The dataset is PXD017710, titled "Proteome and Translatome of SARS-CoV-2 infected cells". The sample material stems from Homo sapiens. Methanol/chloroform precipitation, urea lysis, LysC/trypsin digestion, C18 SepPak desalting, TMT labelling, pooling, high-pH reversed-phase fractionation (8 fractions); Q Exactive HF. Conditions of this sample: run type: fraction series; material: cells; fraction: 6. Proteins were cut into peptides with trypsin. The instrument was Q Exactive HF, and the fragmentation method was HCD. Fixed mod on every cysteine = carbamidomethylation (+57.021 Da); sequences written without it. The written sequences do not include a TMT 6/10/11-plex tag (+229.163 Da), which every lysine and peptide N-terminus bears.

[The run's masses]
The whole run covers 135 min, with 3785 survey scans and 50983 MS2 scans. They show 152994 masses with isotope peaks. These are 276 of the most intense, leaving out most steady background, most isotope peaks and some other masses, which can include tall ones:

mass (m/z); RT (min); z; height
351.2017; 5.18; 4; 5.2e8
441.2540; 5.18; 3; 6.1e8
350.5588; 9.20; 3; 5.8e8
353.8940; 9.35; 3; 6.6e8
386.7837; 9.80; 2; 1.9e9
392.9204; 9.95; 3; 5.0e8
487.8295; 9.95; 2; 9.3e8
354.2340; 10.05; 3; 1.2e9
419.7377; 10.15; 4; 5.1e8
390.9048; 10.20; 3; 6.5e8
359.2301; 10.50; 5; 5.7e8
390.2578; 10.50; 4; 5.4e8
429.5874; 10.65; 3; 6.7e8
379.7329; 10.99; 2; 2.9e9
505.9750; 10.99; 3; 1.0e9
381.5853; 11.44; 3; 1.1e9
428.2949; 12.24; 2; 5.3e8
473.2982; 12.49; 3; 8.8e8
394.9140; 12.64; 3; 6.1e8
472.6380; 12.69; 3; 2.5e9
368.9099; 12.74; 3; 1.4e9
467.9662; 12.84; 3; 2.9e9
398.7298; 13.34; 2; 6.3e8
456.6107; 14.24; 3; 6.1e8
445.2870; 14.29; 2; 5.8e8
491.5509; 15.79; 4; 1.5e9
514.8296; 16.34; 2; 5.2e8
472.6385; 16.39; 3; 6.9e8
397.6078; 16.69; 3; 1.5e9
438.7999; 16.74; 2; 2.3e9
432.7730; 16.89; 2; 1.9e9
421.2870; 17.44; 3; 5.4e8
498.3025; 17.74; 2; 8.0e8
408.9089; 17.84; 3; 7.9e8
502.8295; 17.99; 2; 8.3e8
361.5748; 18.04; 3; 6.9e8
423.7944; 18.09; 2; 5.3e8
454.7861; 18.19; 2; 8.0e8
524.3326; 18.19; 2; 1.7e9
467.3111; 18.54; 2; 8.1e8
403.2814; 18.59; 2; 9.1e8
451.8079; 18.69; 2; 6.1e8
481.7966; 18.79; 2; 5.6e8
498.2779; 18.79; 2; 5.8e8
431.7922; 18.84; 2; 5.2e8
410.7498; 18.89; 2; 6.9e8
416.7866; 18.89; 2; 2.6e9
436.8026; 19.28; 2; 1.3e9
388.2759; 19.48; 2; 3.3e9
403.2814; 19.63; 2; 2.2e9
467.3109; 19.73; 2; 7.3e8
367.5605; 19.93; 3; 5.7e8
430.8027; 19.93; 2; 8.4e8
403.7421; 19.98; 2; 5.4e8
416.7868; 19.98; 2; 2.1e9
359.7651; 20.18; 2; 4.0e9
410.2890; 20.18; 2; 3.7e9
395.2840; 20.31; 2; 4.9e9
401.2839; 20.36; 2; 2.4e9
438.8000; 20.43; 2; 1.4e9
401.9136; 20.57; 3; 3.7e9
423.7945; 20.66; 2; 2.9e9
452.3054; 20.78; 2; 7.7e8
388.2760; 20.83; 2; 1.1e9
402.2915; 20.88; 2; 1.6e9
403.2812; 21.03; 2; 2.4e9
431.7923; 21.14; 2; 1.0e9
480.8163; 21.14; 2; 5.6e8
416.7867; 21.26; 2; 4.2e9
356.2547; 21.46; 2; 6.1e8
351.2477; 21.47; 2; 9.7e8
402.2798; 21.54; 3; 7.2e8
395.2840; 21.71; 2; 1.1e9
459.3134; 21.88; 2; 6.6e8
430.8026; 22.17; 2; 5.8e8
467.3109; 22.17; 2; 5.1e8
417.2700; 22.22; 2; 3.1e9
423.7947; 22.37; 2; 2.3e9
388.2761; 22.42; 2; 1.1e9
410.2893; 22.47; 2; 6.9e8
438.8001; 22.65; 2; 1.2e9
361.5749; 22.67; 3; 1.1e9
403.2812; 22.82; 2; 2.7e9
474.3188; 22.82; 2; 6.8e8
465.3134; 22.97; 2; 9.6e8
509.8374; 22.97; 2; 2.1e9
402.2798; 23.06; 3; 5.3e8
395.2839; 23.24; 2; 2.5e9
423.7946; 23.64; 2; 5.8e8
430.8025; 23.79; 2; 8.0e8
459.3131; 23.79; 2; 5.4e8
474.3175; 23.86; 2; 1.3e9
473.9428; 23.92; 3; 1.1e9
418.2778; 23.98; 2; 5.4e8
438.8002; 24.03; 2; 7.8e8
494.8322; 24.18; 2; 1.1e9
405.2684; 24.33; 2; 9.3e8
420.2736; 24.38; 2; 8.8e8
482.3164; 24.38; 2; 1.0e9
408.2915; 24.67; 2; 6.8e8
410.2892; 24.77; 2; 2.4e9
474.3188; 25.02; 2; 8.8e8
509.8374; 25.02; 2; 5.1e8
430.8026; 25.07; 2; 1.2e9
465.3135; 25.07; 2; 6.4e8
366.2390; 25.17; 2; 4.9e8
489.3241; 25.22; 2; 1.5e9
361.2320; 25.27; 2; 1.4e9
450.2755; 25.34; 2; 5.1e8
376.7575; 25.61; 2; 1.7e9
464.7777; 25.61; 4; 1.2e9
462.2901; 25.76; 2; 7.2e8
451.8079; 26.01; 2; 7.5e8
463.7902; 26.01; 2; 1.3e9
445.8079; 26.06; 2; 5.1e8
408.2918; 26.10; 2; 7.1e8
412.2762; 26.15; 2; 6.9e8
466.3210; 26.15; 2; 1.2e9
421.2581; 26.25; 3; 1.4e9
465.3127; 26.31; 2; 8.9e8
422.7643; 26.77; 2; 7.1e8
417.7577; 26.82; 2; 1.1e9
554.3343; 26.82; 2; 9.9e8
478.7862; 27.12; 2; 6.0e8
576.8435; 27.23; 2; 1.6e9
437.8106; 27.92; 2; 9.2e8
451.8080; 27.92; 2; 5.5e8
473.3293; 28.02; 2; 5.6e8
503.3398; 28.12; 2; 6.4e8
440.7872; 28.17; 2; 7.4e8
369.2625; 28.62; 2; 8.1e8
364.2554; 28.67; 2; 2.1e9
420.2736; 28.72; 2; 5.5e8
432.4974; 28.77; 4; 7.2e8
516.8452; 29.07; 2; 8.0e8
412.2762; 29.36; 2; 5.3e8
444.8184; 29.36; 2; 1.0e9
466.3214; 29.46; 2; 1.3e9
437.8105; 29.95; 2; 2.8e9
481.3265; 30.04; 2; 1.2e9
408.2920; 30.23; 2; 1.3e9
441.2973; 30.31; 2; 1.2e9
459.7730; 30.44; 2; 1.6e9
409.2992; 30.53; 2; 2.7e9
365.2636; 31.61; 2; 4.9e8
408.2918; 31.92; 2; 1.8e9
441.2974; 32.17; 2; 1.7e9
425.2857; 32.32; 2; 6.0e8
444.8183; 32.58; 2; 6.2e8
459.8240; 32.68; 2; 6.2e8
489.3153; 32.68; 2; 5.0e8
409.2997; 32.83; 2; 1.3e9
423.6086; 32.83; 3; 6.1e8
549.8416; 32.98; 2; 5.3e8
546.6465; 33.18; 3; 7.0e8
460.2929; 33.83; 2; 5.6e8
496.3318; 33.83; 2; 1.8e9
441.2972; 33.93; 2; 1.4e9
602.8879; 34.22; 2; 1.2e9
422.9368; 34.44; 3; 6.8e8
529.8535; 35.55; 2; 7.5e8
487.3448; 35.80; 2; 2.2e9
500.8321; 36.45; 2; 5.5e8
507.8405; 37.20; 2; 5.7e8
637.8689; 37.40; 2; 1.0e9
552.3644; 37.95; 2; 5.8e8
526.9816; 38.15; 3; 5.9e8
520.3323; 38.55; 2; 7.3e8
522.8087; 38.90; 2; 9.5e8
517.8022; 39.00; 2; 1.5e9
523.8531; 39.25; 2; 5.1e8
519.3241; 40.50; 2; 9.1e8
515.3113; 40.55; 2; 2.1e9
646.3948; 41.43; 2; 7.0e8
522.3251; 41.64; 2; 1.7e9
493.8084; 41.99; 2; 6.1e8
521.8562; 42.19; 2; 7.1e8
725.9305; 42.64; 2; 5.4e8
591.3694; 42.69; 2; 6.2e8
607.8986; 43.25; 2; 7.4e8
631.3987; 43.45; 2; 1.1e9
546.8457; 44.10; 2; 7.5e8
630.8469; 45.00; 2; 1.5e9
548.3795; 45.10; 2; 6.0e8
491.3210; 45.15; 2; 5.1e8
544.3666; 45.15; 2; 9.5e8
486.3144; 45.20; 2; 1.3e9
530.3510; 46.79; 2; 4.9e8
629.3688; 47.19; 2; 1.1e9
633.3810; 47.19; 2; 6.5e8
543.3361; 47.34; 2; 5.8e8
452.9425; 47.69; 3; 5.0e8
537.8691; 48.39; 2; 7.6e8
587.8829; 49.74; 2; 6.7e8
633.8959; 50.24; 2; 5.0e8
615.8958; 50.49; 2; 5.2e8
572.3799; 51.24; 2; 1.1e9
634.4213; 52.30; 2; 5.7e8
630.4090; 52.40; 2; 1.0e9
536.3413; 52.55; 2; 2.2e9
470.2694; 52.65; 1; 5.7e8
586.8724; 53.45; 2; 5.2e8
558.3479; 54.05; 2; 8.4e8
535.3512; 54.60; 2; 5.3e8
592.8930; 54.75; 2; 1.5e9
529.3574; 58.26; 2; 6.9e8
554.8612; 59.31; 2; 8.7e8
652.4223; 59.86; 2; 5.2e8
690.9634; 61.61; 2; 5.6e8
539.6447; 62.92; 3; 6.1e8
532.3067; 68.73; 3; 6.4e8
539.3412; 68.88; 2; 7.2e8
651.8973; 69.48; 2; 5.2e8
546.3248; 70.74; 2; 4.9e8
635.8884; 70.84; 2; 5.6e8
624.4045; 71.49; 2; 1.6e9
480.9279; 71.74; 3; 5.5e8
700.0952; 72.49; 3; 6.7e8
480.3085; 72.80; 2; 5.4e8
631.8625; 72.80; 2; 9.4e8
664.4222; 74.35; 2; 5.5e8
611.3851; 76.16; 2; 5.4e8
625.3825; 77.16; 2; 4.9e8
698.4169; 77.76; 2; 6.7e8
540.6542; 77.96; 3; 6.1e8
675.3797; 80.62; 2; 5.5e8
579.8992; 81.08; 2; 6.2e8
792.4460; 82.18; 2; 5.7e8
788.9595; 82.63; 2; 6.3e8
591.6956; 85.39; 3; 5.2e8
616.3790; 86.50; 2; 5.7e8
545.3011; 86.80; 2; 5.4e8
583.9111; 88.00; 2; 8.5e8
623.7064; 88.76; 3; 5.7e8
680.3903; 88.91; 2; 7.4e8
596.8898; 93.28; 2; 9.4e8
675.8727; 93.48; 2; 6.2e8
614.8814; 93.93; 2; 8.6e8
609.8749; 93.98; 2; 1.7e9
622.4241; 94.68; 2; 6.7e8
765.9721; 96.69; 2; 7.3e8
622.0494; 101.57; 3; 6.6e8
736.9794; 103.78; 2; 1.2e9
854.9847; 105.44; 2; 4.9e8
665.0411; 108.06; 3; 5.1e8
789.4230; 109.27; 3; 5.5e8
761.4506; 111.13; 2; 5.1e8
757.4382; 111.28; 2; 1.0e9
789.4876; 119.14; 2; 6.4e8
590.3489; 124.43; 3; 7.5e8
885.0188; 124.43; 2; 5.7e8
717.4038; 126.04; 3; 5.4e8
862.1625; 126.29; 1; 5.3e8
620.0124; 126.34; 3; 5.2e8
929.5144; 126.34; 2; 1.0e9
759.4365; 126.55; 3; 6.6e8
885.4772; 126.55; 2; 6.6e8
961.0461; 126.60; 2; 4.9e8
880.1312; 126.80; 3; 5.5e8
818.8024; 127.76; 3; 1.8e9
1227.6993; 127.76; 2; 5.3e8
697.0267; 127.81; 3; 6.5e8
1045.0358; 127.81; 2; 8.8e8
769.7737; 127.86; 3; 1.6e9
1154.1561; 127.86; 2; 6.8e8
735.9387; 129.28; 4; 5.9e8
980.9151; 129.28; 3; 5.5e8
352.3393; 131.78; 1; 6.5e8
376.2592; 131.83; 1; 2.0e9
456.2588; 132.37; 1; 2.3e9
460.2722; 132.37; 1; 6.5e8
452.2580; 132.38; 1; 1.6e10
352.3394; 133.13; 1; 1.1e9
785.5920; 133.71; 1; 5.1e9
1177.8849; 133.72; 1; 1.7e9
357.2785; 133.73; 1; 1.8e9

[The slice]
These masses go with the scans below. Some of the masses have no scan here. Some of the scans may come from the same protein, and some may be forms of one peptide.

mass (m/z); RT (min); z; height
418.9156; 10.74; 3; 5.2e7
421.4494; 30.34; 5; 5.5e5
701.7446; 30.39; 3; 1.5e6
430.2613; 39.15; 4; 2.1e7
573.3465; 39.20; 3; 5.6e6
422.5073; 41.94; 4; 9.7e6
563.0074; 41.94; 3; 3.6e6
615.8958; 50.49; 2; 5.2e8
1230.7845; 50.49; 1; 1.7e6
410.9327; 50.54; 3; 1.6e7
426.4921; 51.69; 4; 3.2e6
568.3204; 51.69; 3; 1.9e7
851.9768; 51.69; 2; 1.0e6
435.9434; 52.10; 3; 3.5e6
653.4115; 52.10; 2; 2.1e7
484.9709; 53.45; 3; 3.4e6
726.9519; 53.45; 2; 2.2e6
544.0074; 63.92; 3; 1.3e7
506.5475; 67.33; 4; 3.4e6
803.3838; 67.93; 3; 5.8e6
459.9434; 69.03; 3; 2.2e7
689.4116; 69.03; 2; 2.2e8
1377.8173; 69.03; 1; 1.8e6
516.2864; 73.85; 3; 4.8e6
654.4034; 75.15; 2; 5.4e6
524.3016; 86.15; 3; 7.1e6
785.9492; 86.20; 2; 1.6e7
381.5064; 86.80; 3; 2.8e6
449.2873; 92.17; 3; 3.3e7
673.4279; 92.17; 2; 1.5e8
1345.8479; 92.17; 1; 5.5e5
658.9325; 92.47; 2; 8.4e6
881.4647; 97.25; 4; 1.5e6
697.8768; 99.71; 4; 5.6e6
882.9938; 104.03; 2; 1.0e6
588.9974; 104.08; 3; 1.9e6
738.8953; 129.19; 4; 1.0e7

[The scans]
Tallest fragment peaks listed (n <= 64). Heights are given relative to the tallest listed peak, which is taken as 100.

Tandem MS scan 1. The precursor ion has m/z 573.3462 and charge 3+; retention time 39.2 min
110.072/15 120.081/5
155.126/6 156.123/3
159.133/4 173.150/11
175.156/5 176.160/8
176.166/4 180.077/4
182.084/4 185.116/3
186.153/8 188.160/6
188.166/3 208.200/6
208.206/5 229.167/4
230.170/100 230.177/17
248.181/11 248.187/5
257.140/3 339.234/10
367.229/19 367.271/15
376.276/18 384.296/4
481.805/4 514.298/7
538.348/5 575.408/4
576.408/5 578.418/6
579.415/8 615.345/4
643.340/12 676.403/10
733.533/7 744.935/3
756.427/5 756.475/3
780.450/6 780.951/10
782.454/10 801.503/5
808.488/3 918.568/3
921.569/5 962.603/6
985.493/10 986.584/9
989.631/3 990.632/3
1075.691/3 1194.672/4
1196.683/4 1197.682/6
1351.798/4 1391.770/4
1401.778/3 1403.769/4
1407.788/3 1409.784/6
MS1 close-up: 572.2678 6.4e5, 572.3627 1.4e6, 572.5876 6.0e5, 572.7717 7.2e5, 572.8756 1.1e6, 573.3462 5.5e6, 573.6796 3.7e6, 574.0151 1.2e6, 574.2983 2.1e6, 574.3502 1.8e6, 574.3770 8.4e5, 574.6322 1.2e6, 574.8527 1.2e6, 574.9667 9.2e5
Possible sequences:
1) HFELGGDKK (99%)
From: Large ribosomal subunit protein eL42 (RPL36A, P83881) (or a close relative)
Marked peaks: 110.072 H immonium, 120.081 F immonium, 230.170 cleaved tag, 339.234 a1, 367.229 b1, 367.271 y2^2, 376.276 y1, 481.805 y5^2, 514.298 b2, 538.348 y6^2, 615.345 a3, 643.340 b3, 676.403 y8^2, 733.533 y2, 756.427 b4, 962.603 y5, 985.493 b7, 1075.691 y6, 1351.798 y8

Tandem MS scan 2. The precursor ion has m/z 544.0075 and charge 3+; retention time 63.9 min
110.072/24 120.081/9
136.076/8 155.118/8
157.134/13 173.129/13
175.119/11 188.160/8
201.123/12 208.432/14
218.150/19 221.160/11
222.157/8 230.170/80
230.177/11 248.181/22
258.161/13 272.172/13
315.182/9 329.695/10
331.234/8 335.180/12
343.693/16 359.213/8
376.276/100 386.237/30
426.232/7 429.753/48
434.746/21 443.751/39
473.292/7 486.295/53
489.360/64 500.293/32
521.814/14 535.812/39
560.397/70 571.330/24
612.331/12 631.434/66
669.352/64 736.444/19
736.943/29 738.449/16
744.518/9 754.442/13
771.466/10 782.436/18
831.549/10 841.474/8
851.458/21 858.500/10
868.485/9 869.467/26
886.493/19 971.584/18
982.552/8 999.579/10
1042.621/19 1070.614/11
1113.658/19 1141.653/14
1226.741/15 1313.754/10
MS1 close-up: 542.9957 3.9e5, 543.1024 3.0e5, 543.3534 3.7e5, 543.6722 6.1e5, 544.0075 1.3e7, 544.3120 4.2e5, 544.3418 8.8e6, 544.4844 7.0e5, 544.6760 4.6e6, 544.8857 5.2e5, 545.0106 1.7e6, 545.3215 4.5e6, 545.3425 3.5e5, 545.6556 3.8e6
Possible sequences:
1) ERNGLSLAALK (99%)
From: Histone H1.5 (H1-5, P16401)
Marked peaks: 173.129 internal-LS-CO, 201.123 internal-LS, 230.170 cleaved tag, 258.161 b2^2, 315.182 b3^2, 335.180 b4-NH3^2, 343.693 b4^2, 359.213 b1, 376.276 y1, 434.746 b6-H2O^2, 443.751 b6^2, 489.360 y2, 500.293 b7^2, 535.812 b8^2, 560.397 y3, 571.330 b9^2, 612.331 b3-NH3, 631.434 y4, 669.352 b4-NH3, 744.518 y5, 782.436 b5-NH3, 831.549 y6, 858.500 a6, 868.485 b6-H2O, 869.467 b6-NH3, 886.493 b6, 971.584 a7, 982.552 b7-NH3, 999.579 b7, 1042.621 a8, 1070.614 b8, 1113.658 a9, 1141.653 b9

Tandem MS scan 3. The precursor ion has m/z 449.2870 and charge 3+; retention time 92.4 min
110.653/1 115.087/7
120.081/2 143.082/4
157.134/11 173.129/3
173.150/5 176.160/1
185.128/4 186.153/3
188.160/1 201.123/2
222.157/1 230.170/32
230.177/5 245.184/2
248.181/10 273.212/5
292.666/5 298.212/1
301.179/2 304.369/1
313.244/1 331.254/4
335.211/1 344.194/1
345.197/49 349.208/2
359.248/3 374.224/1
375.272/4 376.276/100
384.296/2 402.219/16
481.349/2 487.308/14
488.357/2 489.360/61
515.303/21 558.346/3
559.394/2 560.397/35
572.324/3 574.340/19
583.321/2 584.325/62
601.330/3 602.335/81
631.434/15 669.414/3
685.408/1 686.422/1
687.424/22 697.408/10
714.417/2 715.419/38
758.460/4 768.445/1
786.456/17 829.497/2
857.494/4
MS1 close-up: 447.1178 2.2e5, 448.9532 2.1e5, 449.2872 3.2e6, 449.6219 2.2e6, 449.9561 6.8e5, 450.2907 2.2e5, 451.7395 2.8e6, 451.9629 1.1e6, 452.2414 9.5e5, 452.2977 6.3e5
Against scan 2, the neutral mass is about 284.16 Da lighter. The peaks in common include that scan's y1, y2, y3 and y4. Shifted by that mass: that scan's b6 to 602.335 (b4 here), b7 to 715.419 (b5 here), b8 to 786.456 (b6 here), b9 to 857.494 (b7 here).
Possible sequences:
1) N(+0.98)GLSLAALK (99%)
From: Histone H1.5 (H1-5, P16401)
Marked peaks: 115.087 internal-AA-CO, 143.082 internal-AA, 157.134 internal-LA-CO, 173.129 internal-LS-CO, 185.128 internal-LA, 201.123 internal-LS, 230.170 cleaved tag, 245.184 y2^2, 345.197 b1, 359.248 y1-NH3, 374.224 a2, 376.276 y1, 402.219 b2, 487.308 a3, 489.360 y2, 515.303 b3, 560.397 y3, 574.340 a4, 584.325 b4-H2O, 602.335 b4, 631.434 y4, 687.424 a5, 697.408 b5-H2O, 715.419 b5, 758.460 a6, 768.445 b6-H2O, 786.456 b6, 829.497 a7, 857.494 b7

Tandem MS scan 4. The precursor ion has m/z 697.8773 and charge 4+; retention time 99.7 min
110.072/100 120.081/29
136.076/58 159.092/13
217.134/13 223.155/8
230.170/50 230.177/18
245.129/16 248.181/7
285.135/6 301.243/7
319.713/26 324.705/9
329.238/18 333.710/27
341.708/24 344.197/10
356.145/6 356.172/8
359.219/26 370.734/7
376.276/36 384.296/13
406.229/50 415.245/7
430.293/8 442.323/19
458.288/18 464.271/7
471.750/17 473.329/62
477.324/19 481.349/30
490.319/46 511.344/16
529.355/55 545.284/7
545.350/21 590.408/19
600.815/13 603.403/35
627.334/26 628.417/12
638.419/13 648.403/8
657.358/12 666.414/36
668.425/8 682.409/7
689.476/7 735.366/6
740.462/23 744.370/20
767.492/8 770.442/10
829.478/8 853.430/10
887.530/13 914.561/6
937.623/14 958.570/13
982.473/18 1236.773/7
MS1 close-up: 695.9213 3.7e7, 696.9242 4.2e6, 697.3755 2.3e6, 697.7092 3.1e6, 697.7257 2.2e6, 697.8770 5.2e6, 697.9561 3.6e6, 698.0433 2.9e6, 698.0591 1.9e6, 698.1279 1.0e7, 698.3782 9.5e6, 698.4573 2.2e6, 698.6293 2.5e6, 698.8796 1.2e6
Possible sequences:
1) VISHYAGQDATDPFVAFHINK (99%)
From: Acyl-CoA (8-3)-desaturase (FADS1, O60427)
Marked peaks: 110.072 H immonium, 120.081 F immonium, 136.076 Y immonium, 217.134 internal-PF-CO, 230.170 cleaved tag, 245.129 internal-PF, 285.135 internal-FH, 301.243 a1, 324.705 b4-H2O^2, 329.238 b1, 333.710 b4^2, 344.197 internal-PFV, 356.172 internal-AFH, 370.734 y4^2, 376.276 y1, 415.245 b5^2, 442.323 b2, 490.319 y2, 511.344 b3-H2O, 529.355 b3, 600.815 b9^2, 603.403 y3, 627.334 b10-H2O^2, 638.419 a4, 648.403 b4-H2O, 666.414 b4, 735.366 b12-H2O^2, 740.462 y4, 744.370 b12^2, 829.478 b5, 887.530 y5, 958.570 y6

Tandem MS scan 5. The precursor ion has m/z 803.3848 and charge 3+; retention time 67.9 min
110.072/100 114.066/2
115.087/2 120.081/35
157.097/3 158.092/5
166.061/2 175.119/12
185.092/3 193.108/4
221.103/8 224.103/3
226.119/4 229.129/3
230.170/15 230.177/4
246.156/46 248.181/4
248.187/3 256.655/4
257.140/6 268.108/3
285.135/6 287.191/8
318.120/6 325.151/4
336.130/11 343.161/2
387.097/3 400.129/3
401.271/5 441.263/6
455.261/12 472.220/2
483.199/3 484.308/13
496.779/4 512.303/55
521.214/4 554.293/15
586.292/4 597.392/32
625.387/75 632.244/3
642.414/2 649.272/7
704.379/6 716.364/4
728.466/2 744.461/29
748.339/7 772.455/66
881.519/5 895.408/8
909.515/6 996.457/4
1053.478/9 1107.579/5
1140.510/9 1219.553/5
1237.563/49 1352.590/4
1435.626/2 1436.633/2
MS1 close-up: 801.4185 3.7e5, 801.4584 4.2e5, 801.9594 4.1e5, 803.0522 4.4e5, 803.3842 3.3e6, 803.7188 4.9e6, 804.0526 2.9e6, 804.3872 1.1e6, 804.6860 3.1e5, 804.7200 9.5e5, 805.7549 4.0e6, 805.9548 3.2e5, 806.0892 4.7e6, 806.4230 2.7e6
Possible sequences:
1) GPQLFHM(+15.99)DPSGTFVQCDAR (99%)
From: Proteasome subunit alpha type-5 (PSMA5, P28066)
Marked peaks: 110.072 H immonium, 120.081 F immonium, 157.097 internal-PS-CO, 158.092 y1-NH3, 175.119 y1, 185.092 internal-PS, 226.119 internal-PQ, 229.129 y2-NH3, 230.170 cleaved tag, 246.156 y2, 257.140 internal-FH-CO, 285.135 internal-FH, 287.191 b1, 343.161 internal-PSGT, 400.129 internal-HM(+15.99)D, 455.261 b6^2, 484.308 a3, 512.303 b3, 521.214 y4, 586.292 b8^2, 597.392 a4, 625.387 b4, 632.244 y5-NH3, 649.272 y5, 744.461 a5, 748.339 y6, 772.455 b5, 881.519 a6, 895.408 y7, 909.515 b6, 996.457 y8, 1053.478 y9, 1107.579 b8-CH4SO, 1140.510 y10, 1219.553 y11-H2O, 1237.563 y11, 1352.590 y12, 1435.626 y13-CH4SO, 1436.633 y13-CH4SO isotope

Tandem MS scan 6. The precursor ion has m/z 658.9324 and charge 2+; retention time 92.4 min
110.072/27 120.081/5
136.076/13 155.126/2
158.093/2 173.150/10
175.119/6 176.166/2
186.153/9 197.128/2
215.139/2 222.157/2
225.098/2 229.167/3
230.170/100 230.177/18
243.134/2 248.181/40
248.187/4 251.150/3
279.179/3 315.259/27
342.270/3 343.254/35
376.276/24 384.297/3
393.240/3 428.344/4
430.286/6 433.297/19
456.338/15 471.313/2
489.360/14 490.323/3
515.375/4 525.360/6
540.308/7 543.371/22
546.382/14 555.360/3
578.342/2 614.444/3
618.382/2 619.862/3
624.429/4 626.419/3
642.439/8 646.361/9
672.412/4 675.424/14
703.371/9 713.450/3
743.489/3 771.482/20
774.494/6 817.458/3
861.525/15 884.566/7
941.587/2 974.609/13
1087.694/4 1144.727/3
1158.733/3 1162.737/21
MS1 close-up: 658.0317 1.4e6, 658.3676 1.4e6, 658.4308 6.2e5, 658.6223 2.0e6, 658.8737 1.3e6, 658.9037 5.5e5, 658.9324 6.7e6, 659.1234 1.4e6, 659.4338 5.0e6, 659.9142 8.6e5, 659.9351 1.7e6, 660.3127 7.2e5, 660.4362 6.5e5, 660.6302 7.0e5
Possible sequences:
1) ILSVELGK (99%)
From: Acyl-CoA (8-3)-desaturase (FADS1, O60427)
Marked peaks: 215.139 internal-EL-CO, 230.170 cleaved tag, 243.134 internal-EL, 315.259 a1, 343.254 b1, 376.276 y1, 428.344 a2, 433.297 y2, 456.338 b2, 515.375 a3, 525.360 b3-H2O, 543.371 b3, 546.382 y3, 614.444 a4, 624.429 b4-H2O, 642.439 b4, 675.424 y4, 743.489 a5, 771.482 b5, 774.494 y5, 861.525 y6, 884.566 b6, 941.587 b7, 974.609 y7

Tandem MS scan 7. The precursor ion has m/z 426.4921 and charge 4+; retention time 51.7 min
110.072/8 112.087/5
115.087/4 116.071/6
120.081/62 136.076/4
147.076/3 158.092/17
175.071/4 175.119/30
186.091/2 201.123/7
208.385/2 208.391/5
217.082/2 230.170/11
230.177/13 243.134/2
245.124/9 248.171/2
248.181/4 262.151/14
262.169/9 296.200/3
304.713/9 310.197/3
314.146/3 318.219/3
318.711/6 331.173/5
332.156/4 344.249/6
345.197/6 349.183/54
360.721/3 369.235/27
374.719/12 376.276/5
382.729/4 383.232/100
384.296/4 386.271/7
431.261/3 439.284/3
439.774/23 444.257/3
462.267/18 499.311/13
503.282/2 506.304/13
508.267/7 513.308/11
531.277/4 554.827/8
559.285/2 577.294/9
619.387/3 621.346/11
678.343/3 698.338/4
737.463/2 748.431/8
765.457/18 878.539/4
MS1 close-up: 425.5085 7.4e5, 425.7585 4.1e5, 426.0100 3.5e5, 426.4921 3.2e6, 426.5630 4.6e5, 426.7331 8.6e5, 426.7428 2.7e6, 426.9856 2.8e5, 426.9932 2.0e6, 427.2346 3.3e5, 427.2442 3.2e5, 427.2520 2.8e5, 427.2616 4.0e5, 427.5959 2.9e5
Possible sequences:
1) RHIEIFTDLSSR (99%)
From: X-ray repair cross-complementing protein 5 (XRCC5, P13010)
Marked peaks: 110.072 H immonium, 112.087 R-NH3 immonium, 120.081 F immonium, 147.076 internal-SS-CO, 158.092 y1-NH3, 175.071 internal-SS, 175.119 y1, 201.123 internal-LS, 217.082 internal-TD, 230.170 cleaved tag, 243.134 internal-IE, 245.124 y2-NH3, 262.151 y2, 262.169 b2^2, 310.197 b3-NH3^2, 318.711 b3^2, 331.173 y3-H2O, 332.156 y3-NH3, 349.183 y3, 374.719 b4-NH3^2, 383.232 b4^2, 386.271 b1, 431.261 b5-NH3^2, 439.774 b5^2, 444.257 y4-H2O, 462.267 y4, 506.304 b2-NH3, 513.308 b6^2, 554.827 b7-H2O^2, 559.285 y5-H2O, 577.294 y5, 619.387 b3-NH3, 621.346 b8^2, 678.343 y6, 737.463 a4, 748.431 b4-NH3, 765.457 b4, 878.539 b5

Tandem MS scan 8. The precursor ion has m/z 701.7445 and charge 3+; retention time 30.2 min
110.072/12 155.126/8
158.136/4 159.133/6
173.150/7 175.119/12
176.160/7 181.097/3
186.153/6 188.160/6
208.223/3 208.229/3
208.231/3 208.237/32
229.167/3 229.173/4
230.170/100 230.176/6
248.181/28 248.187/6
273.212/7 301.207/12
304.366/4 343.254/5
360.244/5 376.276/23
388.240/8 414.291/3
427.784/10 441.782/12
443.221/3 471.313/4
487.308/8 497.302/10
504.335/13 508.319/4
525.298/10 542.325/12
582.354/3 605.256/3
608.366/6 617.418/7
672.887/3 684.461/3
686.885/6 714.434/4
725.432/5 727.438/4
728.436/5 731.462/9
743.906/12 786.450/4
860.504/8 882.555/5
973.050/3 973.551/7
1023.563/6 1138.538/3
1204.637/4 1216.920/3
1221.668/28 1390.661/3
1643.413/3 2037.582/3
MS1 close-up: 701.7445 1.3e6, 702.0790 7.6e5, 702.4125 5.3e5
Possible sequences:
1) ASHKPTYENLQK (99%)
From: ADP-ribose glycohydrolase OARD1 (OARD1, Q9Y530)
Marked peaks: 110.072 H immonium, 230.170 cleaved tag, 273.212 a1, 301.207 b1, 360.244 a2, 376.276 y1, 388.240 b2, 441.782 b4^2, 487.308 y2-NH3, 497.302 a3, 504.335 y2, 525.298 b3, 582.354 internal-SHK, 605.256 internal-PTYEN, 617.418 y3, 686.885 b8^2, 714.434 y4-NH3, 731.462 y4, 743.906 b9^2, 860.504 y5, 882.555 b4, 1023.563 y6, 1204.637 y8-NH3, 1221.668 y8

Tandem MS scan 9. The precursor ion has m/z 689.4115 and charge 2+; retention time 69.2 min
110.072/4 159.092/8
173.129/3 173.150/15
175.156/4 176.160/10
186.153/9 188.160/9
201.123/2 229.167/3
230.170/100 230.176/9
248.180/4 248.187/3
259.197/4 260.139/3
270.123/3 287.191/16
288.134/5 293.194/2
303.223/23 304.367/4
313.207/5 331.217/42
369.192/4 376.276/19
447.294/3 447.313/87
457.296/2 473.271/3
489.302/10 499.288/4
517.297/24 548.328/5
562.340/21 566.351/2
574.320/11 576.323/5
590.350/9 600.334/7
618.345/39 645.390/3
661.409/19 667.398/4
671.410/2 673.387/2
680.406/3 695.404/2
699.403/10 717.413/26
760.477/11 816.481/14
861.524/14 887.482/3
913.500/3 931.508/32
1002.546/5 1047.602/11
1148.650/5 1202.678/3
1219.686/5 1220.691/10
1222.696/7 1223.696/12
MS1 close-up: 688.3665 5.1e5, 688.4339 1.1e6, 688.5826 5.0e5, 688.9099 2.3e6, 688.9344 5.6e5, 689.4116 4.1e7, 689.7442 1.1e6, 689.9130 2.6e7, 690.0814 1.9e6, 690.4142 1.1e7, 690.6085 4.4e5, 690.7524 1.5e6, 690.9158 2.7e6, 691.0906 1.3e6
Possible sequences:
1) TWTVVDAK (99%)
From: X-ray repair cross-complementing protein 5 (XRCC5, P13010)
Marked peaks: 159.092 W immonium, 173.129 internal-TV-CO, 201.123 internal-TV, 230.170 cleaved tag, 260.139 internal-WT-CO, 270.123 internal-WT-H2O, 288.134 internal-WT, 303.223 a1, 331.217 b1, 376.276 y1, 447.313 y2, 489.302 a2, 499.288 b2-H2O, 517.297 b2, 562.340 y3, 590.350 a3, 600.334 b3-H2O, 618.345 b3, 661.409 y4, 680.406 parent-H2O^2, 699.403 b4-H2O, 717.413 b4, 760.477 y5, 816.481 b5, 861.524 y6, 913.500 b6-H2O, 931.508 b6, 1002.546 b7, 1047.602 y7

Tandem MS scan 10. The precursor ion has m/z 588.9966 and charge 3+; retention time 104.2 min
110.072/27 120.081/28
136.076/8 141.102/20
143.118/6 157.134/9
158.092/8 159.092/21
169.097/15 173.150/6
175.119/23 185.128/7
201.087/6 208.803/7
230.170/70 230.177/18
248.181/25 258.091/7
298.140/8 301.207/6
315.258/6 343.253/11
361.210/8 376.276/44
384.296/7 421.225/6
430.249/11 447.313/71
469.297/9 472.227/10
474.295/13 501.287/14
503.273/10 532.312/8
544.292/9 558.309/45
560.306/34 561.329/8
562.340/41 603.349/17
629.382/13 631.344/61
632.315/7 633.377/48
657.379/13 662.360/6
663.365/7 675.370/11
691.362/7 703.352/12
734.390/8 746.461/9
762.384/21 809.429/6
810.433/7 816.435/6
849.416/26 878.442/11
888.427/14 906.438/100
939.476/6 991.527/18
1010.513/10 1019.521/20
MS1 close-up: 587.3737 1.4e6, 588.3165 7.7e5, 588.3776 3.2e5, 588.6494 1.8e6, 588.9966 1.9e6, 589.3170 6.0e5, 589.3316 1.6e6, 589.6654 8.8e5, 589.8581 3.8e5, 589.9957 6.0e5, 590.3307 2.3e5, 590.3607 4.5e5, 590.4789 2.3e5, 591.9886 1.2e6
Possible sequences:
1) IGCAMSGLIADAK (99%)
From: Proteasome subunit alpha type-5 (PSMA5, P28066)
Marked peaks: 157.134 internal-IA-CO, 185.128 internal-IA, 230.170 cleaved tag, 315.258 a1, 343.253 b1, 376.276 y1, 447.313 y2, 532.312 a3, 560.306 b3, 562.340 y3, 603.349 a4, 631.344 b4, 633.377 y4, 703.352 y12-NH3^2, 734.390 a5, 746.461 y5, 762.384 b5, 849.416 b6, 878.442 a7, 888.427 b7-H2O, 906.438 b7, 991.527 a8, 1019.521 b8

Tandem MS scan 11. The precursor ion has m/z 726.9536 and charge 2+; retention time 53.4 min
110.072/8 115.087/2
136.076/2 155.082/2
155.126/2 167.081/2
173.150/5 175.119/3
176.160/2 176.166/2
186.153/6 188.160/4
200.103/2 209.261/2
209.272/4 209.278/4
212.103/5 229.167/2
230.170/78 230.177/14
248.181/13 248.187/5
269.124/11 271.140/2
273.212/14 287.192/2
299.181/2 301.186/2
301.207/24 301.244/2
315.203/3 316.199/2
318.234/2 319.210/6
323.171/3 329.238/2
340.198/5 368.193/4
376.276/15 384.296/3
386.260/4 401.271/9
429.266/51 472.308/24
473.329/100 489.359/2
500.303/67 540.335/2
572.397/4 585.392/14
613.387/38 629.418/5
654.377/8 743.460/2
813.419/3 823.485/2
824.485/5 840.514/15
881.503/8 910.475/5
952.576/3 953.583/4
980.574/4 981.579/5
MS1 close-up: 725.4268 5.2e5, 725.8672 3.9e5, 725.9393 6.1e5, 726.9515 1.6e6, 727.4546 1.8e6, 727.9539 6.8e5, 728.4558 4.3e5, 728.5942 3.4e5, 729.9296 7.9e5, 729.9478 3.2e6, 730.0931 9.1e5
Possible sequences:
1) AQALPNGVPK (99%)
From: (E3-independent) E2 ubiquitin-conjugating enzyme (UBE2O, Q9C0C9)
Marked peaks: 200.103 internal-QA, 212.103 internal-PN, 230.170 cleaved tag, 269.124 internal-PNG, 271.140 internal-NGV, 273.212 a1, 301.207 b1, 368.193 internal-PNGV, 376.276 y1, 401.271 a2, 429.266 b2, 472.308 a3, 473.329 y2, 500.303 b3, 572.397 y3, 585.392 a4, 613.387 b4, 629.418 y4, 743.460 y5, 823.485 y6-NH3, 824.485 b6, 840.514 y6, 881.503 b7, 952.576 a8, 953.583 a8 isotope, 980.574 b8, 981.579 b8 isotope

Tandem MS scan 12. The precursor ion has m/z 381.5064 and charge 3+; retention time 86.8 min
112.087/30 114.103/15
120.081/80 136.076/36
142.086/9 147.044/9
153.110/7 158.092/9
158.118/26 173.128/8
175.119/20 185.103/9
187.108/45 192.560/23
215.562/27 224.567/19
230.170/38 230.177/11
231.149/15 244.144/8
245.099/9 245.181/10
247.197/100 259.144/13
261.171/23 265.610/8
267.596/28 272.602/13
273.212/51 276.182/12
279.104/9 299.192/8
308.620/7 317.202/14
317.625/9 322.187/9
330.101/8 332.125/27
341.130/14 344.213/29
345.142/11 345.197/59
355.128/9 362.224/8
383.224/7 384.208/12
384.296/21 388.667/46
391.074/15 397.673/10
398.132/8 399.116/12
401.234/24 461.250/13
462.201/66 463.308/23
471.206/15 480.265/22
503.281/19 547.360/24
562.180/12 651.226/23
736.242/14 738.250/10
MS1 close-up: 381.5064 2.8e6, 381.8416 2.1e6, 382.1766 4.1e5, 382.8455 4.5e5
Possible sequences: none found

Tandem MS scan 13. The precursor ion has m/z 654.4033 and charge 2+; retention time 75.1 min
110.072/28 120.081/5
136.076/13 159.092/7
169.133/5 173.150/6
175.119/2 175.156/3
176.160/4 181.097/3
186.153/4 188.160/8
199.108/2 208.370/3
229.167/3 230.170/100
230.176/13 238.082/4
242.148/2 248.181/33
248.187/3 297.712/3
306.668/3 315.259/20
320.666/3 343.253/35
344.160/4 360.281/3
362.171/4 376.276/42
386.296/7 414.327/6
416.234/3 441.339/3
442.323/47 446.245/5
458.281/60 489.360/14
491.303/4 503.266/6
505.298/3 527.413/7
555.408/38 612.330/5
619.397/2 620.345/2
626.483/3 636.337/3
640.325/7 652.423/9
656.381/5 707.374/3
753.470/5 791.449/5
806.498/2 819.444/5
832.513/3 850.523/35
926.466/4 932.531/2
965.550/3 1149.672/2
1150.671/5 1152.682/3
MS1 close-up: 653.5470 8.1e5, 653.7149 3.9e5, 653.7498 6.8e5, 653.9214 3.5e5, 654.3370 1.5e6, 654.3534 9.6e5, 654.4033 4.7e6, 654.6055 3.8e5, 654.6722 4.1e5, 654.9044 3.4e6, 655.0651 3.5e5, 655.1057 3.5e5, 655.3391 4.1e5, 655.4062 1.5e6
Possible sequences:
1) LDPTYLK (99%)
From: Aromatic-L-amino-acid decarboxylase (DDC, P20711)
Marked peaks: 136.076 Y immonium, 230.170 cleaved tag, 315.259 a1, 343.253 b1, 344.160 internal-PTY-H2O, 362.171 internal-PTY, 376.276 y1, 458.281 b2, 489.360 y2, 652.423 y3, 656.381 b4, 753.470 y4, 791.449 a5, 819.444 b5, 832.513 y5-H2O, 850.523 y5, 932.531 b6, 965.550 y6

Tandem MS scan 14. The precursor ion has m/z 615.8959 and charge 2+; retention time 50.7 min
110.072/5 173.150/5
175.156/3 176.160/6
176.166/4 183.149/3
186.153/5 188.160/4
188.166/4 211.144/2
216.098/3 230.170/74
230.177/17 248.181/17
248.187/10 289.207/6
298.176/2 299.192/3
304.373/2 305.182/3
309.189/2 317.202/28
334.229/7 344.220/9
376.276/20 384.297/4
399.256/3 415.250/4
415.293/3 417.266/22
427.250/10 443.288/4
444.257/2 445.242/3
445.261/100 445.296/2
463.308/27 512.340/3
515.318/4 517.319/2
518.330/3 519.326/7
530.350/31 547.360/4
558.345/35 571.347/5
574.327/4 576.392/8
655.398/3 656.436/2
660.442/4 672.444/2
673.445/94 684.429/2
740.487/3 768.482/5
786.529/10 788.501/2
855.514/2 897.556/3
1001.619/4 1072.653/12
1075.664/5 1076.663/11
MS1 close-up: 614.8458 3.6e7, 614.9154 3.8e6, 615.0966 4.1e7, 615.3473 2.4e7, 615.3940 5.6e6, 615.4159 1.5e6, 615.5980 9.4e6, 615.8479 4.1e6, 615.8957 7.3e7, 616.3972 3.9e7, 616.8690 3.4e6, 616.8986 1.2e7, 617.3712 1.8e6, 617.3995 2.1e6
Possible sequences:
1) SQIPLSK (99%)
From: X-ray repair cross-complementing protein 5 (XRCC5, P13010)
Marked peaks: 183.149 internal-IP-CO, 211.144 internal-IP, 230.170 cleaved tag, 289.207 a1, 298.176 internal-PLS, 317.202 b1, 376.276 y1, 417.266 a2, 427.250 b2-H2O, 445.261 b2, 445.296 y2-H2O, 463.308 y2, 530.350 a3, 558.345 b3, 576.392 y3, 655.398 b4, 673.445 y4, 740.487 a5, 768.482 b5, 786.529 y5, 855.514 b6, 897.556 y6-NH3

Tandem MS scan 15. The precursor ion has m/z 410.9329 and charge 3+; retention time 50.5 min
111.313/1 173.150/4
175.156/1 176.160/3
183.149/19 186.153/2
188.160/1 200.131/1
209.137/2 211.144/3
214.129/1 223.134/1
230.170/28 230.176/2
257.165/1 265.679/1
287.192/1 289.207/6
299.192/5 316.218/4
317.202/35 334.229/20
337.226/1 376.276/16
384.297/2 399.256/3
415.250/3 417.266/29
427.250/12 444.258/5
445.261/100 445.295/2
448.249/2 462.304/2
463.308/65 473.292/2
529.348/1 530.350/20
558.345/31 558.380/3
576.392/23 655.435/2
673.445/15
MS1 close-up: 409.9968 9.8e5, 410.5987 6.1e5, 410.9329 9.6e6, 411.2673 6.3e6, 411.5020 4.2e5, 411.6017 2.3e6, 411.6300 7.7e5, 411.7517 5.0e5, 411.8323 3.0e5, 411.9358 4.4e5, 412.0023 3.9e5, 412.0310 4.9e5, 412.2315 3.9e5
Same neutral mass as scan 14, in a different charge state and at about the same time. Shared peaks include that scan's b1, b2, b3, y1, y2, y3 and y4.
Possible sequences:
1) SQIPLSK (99%)
From: X-ray repair cross-complementing protein 5 (XRCC5, P13010)
Marked peaks: 183.149 internal-IP-CO, 211.144 internal-IP, 230.170 cleaved tag, 289.207 a1, 317.202 b1, 337.226 y4^2, 376.276 y1, 417.266 a2, 427.250 b2-H2O, 445.261 b2, 445.295 y2-H2O, 463.308 y2, 530.350 a3, 558.345 b3, 558.380 y3-H2O, 576.392 y3, 655.435 y4-H2O, 673.445 y4

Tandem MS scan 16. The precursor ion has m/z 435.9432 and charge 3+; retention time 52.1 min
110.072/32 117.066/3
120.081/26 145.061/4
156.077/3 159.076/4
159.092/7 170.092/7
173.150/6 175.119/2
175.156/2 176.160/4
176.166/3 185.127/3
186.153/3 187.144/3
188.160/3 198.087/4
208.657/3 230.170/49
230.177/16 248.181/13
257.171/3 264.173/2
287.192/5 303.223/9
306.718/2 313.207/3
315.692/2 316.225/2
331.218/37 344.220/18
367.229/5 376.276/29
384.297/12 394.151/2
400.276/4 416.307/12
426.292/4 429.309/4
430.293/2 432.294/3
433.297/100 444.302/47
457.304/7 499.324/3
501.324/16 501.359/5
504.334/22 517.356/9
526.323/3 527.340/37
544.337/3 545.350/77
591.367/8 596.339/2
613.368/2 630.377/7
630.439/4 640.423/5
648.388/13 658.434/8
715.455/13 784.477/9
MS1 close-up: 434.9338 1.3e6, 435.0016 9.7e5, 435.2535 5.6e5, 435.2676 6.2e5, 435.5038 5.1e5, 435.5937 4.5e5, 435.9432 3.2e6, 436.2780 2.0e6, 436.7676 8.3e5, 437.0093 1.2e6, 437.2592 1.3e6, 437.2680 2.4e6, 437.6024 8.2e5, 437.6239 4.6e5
Possible sequences:
1) TITIGSAGK (95%)
From: Kynurenine--oxoglutarate transaminase 3 (KYAT3, Q6YP21) (or a close relative)
Marked peaks: 117.066 internal-GS-CO, 145.061 internal-GS, 159.076 internal-SA, 230.170 cleaved tag, 303.223 a1, 315.692 y5-H2O^2, 331.218 b1, 376.276 y1, 416.307 a2, 426.292 b2-H2O, 433.297 y2, 444.302 b2, 504.334 y3, 517.356 a3, 527.340 b3-H2O, 545.350 b3, 591.367 y4, 630.377 y5-H2O, 630.439 a4, 640.423 b4-H2O, 648.388 y5, 658.434 b4, 715.455 b5, 784.477 b6-H2O

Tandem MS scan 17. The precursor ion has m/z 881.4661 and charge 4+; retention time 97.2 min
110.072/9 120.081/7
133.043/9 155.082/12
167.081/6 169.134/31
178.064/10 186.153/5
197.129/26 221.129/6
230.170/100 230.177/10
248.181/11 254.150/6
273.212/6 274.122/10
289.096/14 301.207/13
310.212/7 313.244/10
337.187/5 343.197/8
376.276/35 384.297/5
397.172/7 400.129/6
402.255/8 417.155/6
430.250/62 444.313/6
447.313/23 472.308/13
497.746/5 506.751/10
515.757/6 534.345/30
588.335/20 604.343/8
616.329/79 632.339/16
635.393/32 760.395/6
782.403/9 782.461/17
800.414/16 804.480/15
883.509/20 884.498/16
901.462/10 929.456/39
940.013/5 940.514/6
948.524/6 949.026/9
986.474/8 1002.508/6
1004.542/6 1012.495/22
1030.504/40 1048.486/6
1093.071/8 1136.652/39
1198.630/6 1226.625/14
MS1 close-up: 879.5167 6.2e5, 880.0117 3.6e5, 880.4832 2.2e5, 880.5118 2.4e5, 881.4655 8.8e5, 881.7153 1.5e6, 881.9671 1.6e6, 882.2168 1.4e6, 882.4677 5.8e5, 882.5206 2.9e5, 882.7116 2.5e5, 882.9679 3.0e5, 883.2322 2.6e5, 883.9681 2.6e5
Possible sequences:
1) AEWPSETPVLCQQCGGKPGVTFTSAK (99%)
From: (E3-independent) E2 ubiquitin-conjugating enzyme (UBE2O, Q9C0C9)
Marked peaks: 120.081 F immonium, 133.043 C(cam) immonium, 155.082 internal-PG, 169.134 internal-PV-CO, 197.129 internal-PV, 230.170 cleaved tag, 254.150 internal-PGV, 273.212 a1, 274.122 internal-LC, 289.096 internal-CQ, 301.207 b1, 310.212 internal-PVL, 376.276 y1, 402.255 a2, 417.155 internal-CQQ, 430.250 b2, 447.313 y2, 472.308 internal-GGK, 534.345 y3, 588.335 a3, 616.329 b3, 632.339 internal-CGGK, 635.393 y4, 782.403 b5-H2O, 782.461 y5, 800.414 b5, 804.480 y12^2, 883.509 y6, 884.498 y13^2, 901.462 a6, 929.456 b6, 940.013 y14-NH3^2, 940.514 y14-NH3^2 isotope, 948.524 y14^2, 949.026 y14^2 isotope, 1002.508 a7, 1012.495 b7-H2O, 1030.504 b7, 1136.652 y9, 1198.630 a9, 1226.625 b9

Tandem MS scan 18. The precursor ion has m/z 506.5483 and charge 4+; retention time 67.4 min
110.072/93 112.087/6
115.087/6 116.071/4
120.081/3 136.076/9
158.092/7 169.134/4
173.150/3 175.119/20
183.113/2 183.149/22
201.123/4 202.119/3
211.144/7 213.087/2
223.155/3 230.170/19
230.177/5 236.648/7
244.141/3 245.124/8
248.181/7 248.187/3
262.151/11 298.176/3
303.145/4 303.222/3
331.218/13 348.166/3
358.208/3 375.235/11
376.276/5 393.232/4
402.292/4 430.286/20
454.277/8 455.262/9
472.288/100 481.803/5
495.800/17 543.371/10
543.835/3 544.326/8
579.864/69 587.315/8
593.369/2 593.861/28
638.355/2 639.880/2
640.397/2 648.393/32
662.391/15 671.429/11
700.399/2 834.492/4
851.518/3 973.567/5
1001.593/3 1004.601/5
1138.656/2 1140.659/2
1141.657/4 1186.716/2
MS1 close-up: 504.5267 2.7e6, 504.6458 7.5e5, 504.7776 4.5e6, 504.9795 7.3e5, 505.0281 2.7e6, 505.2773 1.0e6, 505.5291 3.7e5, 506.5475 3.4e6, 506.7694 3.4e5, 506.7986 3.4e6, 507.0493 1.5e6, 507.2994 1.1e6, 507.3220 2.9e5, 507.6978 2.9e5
Possible sequences:
1) TVLQYRPVHIDPISR (99%)
From: RNA-binding protein 12B (RBM12B, Q8IXT5)
Marked peaks: 110.072 H immonium, 112.087 R-NH3 immonium, 136.076 Y immonium, 158.092 y1-NH3, 175.119 y1, 183.113 internal-IS-H2O, 183.149 internal-PI-CO, 201.123 internal-IS, 211.144 internal-PI, 213.087 internal-DP, 230.170 cleaved tag, 236.648 y4^2, 244.141 y2-H2O, 245.124 y2-NH3, 262.151 y2, 298.176 internal-PIS, 303.222 a1, 331.218 b1, 358.208 y3-NH3, 375.235 y3, 402.292 a2, 430.286 b2, 454.277 y4-H2O, 455.262 y4-NH3, 472.288 y4, 495.800 b6^2, 543.371 b3, 544.326 b7^2, 587.315 y5, 593.861 b8^2, 662.391 b9^2, 671.429 b4, 700.399 y6, 834.492 b5, 973.567 b6-NH3, 1186.716 b8

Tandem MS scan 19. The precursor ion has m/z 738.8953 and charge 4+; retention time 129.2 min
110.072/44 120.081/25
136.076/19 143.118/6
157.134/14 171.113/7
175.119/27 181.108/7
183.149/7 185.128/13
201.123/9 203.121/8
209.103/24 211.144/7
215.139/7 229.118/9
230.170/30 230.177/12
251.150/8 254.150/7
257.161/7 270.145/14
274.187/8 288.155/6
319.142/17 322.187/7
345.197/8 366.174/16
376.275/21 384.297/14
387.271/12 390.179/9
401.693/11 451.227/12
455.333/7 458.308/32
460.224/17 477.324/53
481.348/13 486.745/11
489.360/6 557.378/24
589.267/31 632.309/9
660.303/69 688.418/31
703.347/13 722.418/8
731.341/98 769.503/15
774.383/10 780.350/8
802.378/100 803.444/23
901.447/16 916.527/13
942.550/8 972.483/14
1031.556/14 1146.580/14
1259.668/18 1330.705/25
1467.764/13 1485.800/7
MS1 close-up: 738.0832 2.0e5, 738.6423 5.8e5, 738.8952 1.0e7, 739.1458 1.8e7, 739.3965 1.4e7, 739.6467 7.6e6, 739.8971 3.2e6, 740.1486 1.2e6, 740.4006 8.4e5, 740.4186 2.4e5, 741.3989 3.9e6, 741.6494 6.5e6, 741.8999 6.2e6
Possible sequences:
1) DDEAAAVALSSLIHALDDLDMVAIVR (99%)
From: X-ray repair cross-complementing protein 5 (XRCC5, P13010)
Marked peaks: 110.072 H immonium, 143.118 internal-AV-CO, 157.134 internal-AL-CO, 171.113 internal-AV, 175.119 y1, 181.108 internal-HA-CO, 185.128 internal-AL, 201.123 internal-LS, 209.103 internal-HA, 229.118 internal-LD, 230.170 cleaved tag, 251.150 internal-IH, 257.161 y2-NH3, 270.145 internal-LSS-H2O, 274.187 y2, 288.155 internal-LSS, 322.187 internal-IHA, 345.197 b1, 387.271 y3, 458.308 y4, 460.224 b2, 557.378 y5, 589.267 b3, 632.309 a4, 660.303 b4, 688.418 y6, 703.347 a5, 731.341 b5, 774.383 a6, 802.378 b6, 803.444 y7, 901.447 b7, 916.527 y8, 972.483 b8, 1031.556 y9, 1146.580 y10, 1259.668 y11, 1330.705 y12, 1467.764 y13, 1485.800 b13

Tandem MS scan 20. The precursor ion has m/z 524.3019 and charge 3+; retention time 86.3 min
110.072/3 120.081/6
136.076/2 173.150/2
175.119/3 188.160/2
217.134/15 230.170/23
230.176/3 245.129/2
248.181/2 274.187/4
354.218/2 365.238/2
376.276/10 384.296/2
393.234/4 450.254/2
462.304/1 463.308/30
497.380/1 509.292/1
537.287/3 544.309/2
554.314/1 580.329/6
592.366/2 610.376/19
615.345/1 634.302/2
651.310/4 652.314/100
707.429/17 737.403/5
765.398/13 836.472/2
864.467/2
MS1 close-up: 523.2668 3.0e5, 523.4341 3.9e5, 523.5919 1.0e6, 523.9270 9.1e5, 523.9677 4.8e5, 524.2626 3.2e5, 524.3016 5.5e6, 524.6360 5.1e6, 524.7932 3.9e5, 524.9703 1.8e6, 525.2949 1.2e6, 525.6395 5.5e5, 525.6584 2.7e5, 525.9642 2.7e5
Possible sequences:
1) YGSDIVPFSK (99%)
From: X-ray repair cross-complementing protein 5 (XRCC5, P13010)
Marked peaks: 120.081 F immonium, 136.076 Y immonium, 217.134 internal-PF-CO, 230.170 cleaved tag, 245.129 internal-PF, 354.218 y4^2, 365.238 a1, 376.276 y1, 393.234 b1, 450.254 b2, 463.308 y2, 509.292 a3, 537.287 b3, 592.366 y3-H2O, 610.376 y3, 634.302 b4-H2O, 652.314 b4, 707.429 y4, 737.403 a5, 765.398 b5, 836.472 a6, 864.467 b6

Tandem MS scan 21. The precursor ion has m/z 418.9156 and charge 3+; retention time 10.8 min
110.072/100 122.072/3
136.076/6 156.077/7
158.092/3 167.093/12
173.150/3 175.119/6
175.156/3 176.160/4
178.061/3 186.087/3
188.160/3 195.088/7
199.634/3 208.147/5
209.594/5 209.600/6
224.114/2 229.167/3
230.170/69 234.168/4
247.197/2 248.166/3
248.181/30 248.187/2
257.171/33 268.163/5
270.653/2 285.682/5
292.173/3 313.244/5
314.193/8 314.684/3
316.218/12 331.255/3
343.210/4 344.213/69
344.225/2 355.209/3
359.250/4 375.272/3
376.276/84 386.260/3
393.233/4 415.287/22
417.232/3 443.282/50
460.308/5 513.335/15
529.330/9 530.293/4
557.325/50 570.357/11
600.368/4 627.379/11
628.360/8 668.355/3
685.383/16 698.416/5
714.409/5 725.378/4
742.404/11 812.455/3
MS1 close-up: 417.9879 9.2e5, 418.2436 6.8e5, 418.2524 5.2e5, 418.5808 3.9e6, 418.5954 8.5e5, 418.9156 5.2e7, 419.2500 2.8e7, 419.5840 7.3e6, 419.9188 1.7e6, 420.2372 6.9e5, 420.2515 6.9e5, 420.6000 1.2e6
Possible sequences:
1) NVNAGGHK (99%)
From: Non-selective voltage-gated ion channel VDAC1 (VDAC1, P21796)
Marked peaks: 110.072 H immonium, 158.092 internal-NA-CO, 167.093 internal-GH-CO, 186.087 internal-NA, 195.088 internal-GH, 230.170 cleaved tag, 257.171 y2^2, 285.682 y3^2, 314.193 y4^2, 316.218 a1, 344.213 b1, 359.250 y1-NH3, 376.276 y1, 415.287 a2, 443.282 b2, 513.335 y2, 529.330 a3, 557.325 b3, 570.357 y3, 600.368 a4, 627.379 y4, 628.360 b4, 668.355 b5-NH3, 685.383 b5, 698.416 y5, 714.409 a6, 725.378 b6-NH3, 742.404 b6, 812.455 y6

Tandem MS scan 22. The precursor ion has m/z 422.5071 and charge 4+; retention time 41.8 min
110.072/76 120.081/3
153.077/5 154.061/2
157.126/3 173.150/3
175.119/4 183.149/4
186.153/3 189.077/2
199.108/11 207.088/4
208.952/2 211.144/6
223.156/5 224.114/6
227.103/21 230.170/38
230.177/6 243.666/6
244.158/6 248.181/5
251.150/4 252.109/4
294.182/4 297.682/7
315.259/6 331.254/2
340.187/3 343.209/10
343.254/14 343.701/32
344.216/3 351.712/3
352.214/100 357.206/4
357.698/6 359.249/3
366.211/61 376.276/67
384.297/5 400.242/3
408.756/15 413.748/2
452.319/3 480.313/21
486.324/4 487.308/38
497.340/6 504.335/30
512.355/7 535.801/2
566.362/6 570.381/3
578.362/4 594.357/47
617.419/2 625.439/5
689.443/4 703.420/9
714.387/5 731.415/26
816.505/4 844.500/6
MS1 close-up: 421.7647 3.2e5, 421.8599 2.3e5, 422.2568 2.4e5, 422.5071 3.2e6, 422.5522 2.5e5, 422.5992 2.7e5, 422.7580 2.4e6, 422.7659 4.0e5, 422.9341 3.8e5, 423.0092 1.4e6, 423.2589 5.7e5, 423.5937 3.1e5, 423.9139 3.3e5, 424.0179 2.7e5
Possible sequences:
1) IHNHLPEIQK (99%)
From: Mitochondrial inner membrane protein OXA1L (OXA1L, Q15070)
Marked peaks: 110.072 H immonium, 183.149 internal-LP-CO, 199.108 internal-PE-CO, 211.144 internal-LP, 223.156 internal-HL-CO, 224.114 internal-HN-CO, 227.103 internal-PE, 230.170 cleaved tag, 244.158 y2-NH3^2, 251.150 internal-HL, 252.109 internal-HN, 297.682 b3^2, 315.259 a1, 340.187 internal-LPE, 343.254 b1, 357.206 b4-H2O^2, 357.698 b4-NH3^2, 359.249 y1-NH3, 366.211 b4^2, 376.276 y1, 413.748 b5-H2O^2, 452.319 a2, 480.313 b2, 486.324 y2-H2O, 487.308 y2-NH3, 504.335 y2, 535.801 b7^2, 566.362 a3, 594.357 b3, 617.419 y3, 703.420 a4, 714.387 b4-NH3, 731.415 b4, 816.505 a5, 844.500 b5

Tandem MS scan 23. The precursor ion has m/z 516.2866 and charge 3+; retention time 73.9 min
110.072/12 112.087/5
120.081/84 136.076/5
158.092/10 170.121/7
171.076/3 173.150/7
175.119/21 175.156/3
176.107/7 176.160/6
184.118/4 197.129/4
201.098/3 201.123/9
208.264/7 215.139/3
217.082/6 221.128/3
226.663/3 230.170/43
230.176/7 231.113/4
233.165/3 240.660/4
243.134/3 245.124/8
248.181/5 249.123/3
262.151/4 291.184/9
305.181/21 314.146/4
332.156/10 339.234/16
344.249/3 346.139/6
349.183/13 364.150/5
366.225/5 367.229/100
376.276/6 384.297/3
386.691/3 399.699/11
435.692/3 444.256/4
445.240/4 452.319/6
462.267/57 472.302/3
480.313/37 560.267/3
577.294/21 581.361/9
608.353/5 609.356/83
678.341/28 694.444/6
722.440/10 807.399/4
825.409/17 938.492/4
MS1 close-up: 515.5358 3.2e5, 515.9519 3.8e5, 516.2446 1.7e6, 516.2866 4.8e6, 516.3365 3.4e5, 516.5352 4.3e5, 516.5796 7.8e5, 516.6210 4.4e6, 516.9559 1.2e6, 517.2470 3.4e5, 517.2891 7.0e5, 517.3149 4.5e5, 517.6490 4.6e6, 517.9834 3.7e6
Against scan 7, this peptide measures about 156.10 Da lighter. Recurring here: that scan's y1, y2, y3, y4, y5 and y6. Shifted by that mass, divided by the ion's charge: scan 7's b2^2 to 184.118 (b1^2 here), b3^2 to 240.660 (b2^2 here), b4 to 609.356 (b3 here), b4^2 to 305.181 (b3^2 here), b5 to 722.440 (b4 here).
Possible sequences:
1) HIEIFTDLSSR (99%)
From: X-ray repair cross-complementing protein 5 (XRCC5, P13010)
Marked peaks: 110.072 H immonium, 112.087 R-NH3 immonium, 120.081 F immonium, 158.092 y1-NH3, 175.119 y1, 184.118 b1^2, 201.123 internal-LS, 215.139 internal-IE-CO, 217.082 internal-TD, 221.128 internal-FT-CO, 230.170 cleaved tag, 231.113 internal-FT-H2O, 240.660 b2^2, 243.134 internal-IE, 245.124 y2-NH3, 249.123 internal-FT, 262.151 y2, 305.181 b3^2, 332.156 y3-NH3, 339.234 a1, 346.139 internal-FTD-H2O, 349.183 y3, 364.150 internal-FTD, 367.229 b1, 444.256 y4-H2O, 445.240 y4-NH3, 452.319 a2, 462.267 y4, 480.313 b2, 560.267 y5-NH3, 577.294 y5, 581.361 a3, 609.356 b3, 678.341 y6, 694.444 a4, 722.440 b4, 807.399 y7-H2O, 825.409 y7, 938.492 y8

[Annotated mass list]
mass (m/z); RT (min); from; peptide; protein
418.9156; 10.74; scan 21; NVNAGGHK; VDAC1
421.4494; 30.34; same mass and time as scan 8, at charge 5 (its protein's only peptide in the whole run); ASHKPTYENLQK; OARD1 (rests on one peptide)
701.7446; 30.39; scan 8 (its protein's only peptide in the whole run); ASHKPTYENLQK; OARD1 (rests on one peptide)
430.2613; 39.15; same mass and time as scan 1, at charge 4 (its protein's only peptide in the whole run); HFELGGDKK; RPL36A (or a close relative) (rests on one peptide)
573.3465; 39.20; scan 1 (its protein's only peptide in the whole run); HFELGGDKK; RPL36A (or a close relative) (rests on one peptide)
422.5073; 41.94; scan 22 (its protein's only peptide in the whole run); IHNHLPEIQK; OXA1L (rests on one peptide)
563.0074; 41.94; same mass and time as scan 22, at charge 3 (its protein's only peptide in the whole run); IHNHLPEIQK; OXA1L (rests on one peptide)
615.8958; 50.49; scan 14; SQIPLSK; XRCC5
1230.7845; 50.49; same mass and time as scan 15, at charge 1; SQIPLSK; XRCC5
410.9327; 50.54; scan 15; SQIPLSK; XRCC5
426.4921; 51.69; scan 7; RHIEIFTDLSSR; XRCC5
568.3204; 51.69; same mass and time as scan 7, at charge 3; RHIEIFTDLSSR; XRCC5
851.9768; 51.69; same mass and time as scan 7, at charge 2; RHIEIFTDLSSR; XRCC5
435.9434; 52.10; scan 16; TITIGSAGK; KYAT3 (or a close relative)
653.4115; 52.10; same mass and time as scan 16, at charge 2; TITIGSAGK; KYAT3 (or a close relative)
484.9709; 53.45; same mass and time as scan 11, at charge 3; AQALPNGVPK; UBE2O
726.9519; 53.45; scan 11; AQALPNGVPK; UBE2O
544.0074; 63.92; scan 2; ERNGLSLAALK; H1-5
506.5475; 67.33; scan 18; TVLQYRPVHIDPISR; RBM12B
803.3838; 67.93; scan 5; GPQLFHM(+15.99)DPSGTFVQCDAR; PSMA5
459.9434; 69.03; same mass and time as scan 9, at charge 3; TWTVVDAK; XRCC5
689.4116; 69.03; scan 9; TWTVVDAK; XRCC5
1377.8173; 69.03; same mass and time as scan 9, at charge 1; TWTVVDAK; XRCC5
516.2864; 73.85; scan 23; HIEIFTDLSSR; XRCC5
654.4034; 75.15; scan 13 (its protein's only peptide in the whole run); LDPTYLK; DDC (rests on one peptide)
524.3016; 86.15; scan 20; YGSDIVPFSK; XRCC5
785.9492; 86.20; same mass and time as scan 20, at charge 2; YGSDIVPFSK; XRCC5
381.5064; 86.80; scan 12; unknown; -
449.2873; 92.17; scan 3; N(+0.98)GLSLAALK; H1-5
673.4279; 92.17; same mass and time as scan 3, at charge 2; N(+0.98)GLSLAALK; H1-5
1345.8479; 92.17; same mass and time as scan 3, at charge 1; N(+0.98)GLSLAALK; H1-5
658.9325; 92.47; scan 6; ILSVELGK; FADS1
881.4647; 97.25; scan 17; AEWPSETPVLCQQCGGKPGVTFTSAK; UBE2O
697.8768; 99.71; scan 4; VISHYAGQDATDPFVAFHINK; FADS1
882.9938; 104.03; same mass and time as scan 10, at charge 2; IGCAMSGLIADAK; PSMA5
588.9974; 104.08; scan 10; IGCAMSGLIADAK; PSMA5
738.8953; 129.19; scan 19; DDEAAAVALSSLIHALDDLDMVAIVR; XRCC5

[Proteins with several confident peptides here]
- Scans 2 and 3: 2 peptides of Histone H1.5 (H1-5, P16401). These scans cover residues 56-66 of its 226 residues.
- Scans 4 and 6: 2 peptides of Acyl-CoA (8-3)-desaturase (FADS1, O60427). These scans cover residues 58-78 and 244-251 of its 444 residues.
- Scans 5 and 10: 2 peptides of Proteasome subunit alpha type-5 (PSMA5, P28066). These scans cover residues 74-86 and 150-168 of its 241 residues.
- Scans 7, 9, 14, 15, 19, 20 and 23: 6 peptides of X-ray repair cross-complementing protein 5 (XRCC5, P13010). These scans cover residues 130-141, 275-282, 316-325, 369-394 and 526-532 of its 732 residues.
- Scans 11 and 17: 2 peptides of (E3-independent) E2 ubiquitin-conjugating enzyme (UBE2O, Q9C0C9). These scans cover residues 900-925 and 1155-1164 of its 1292 residues.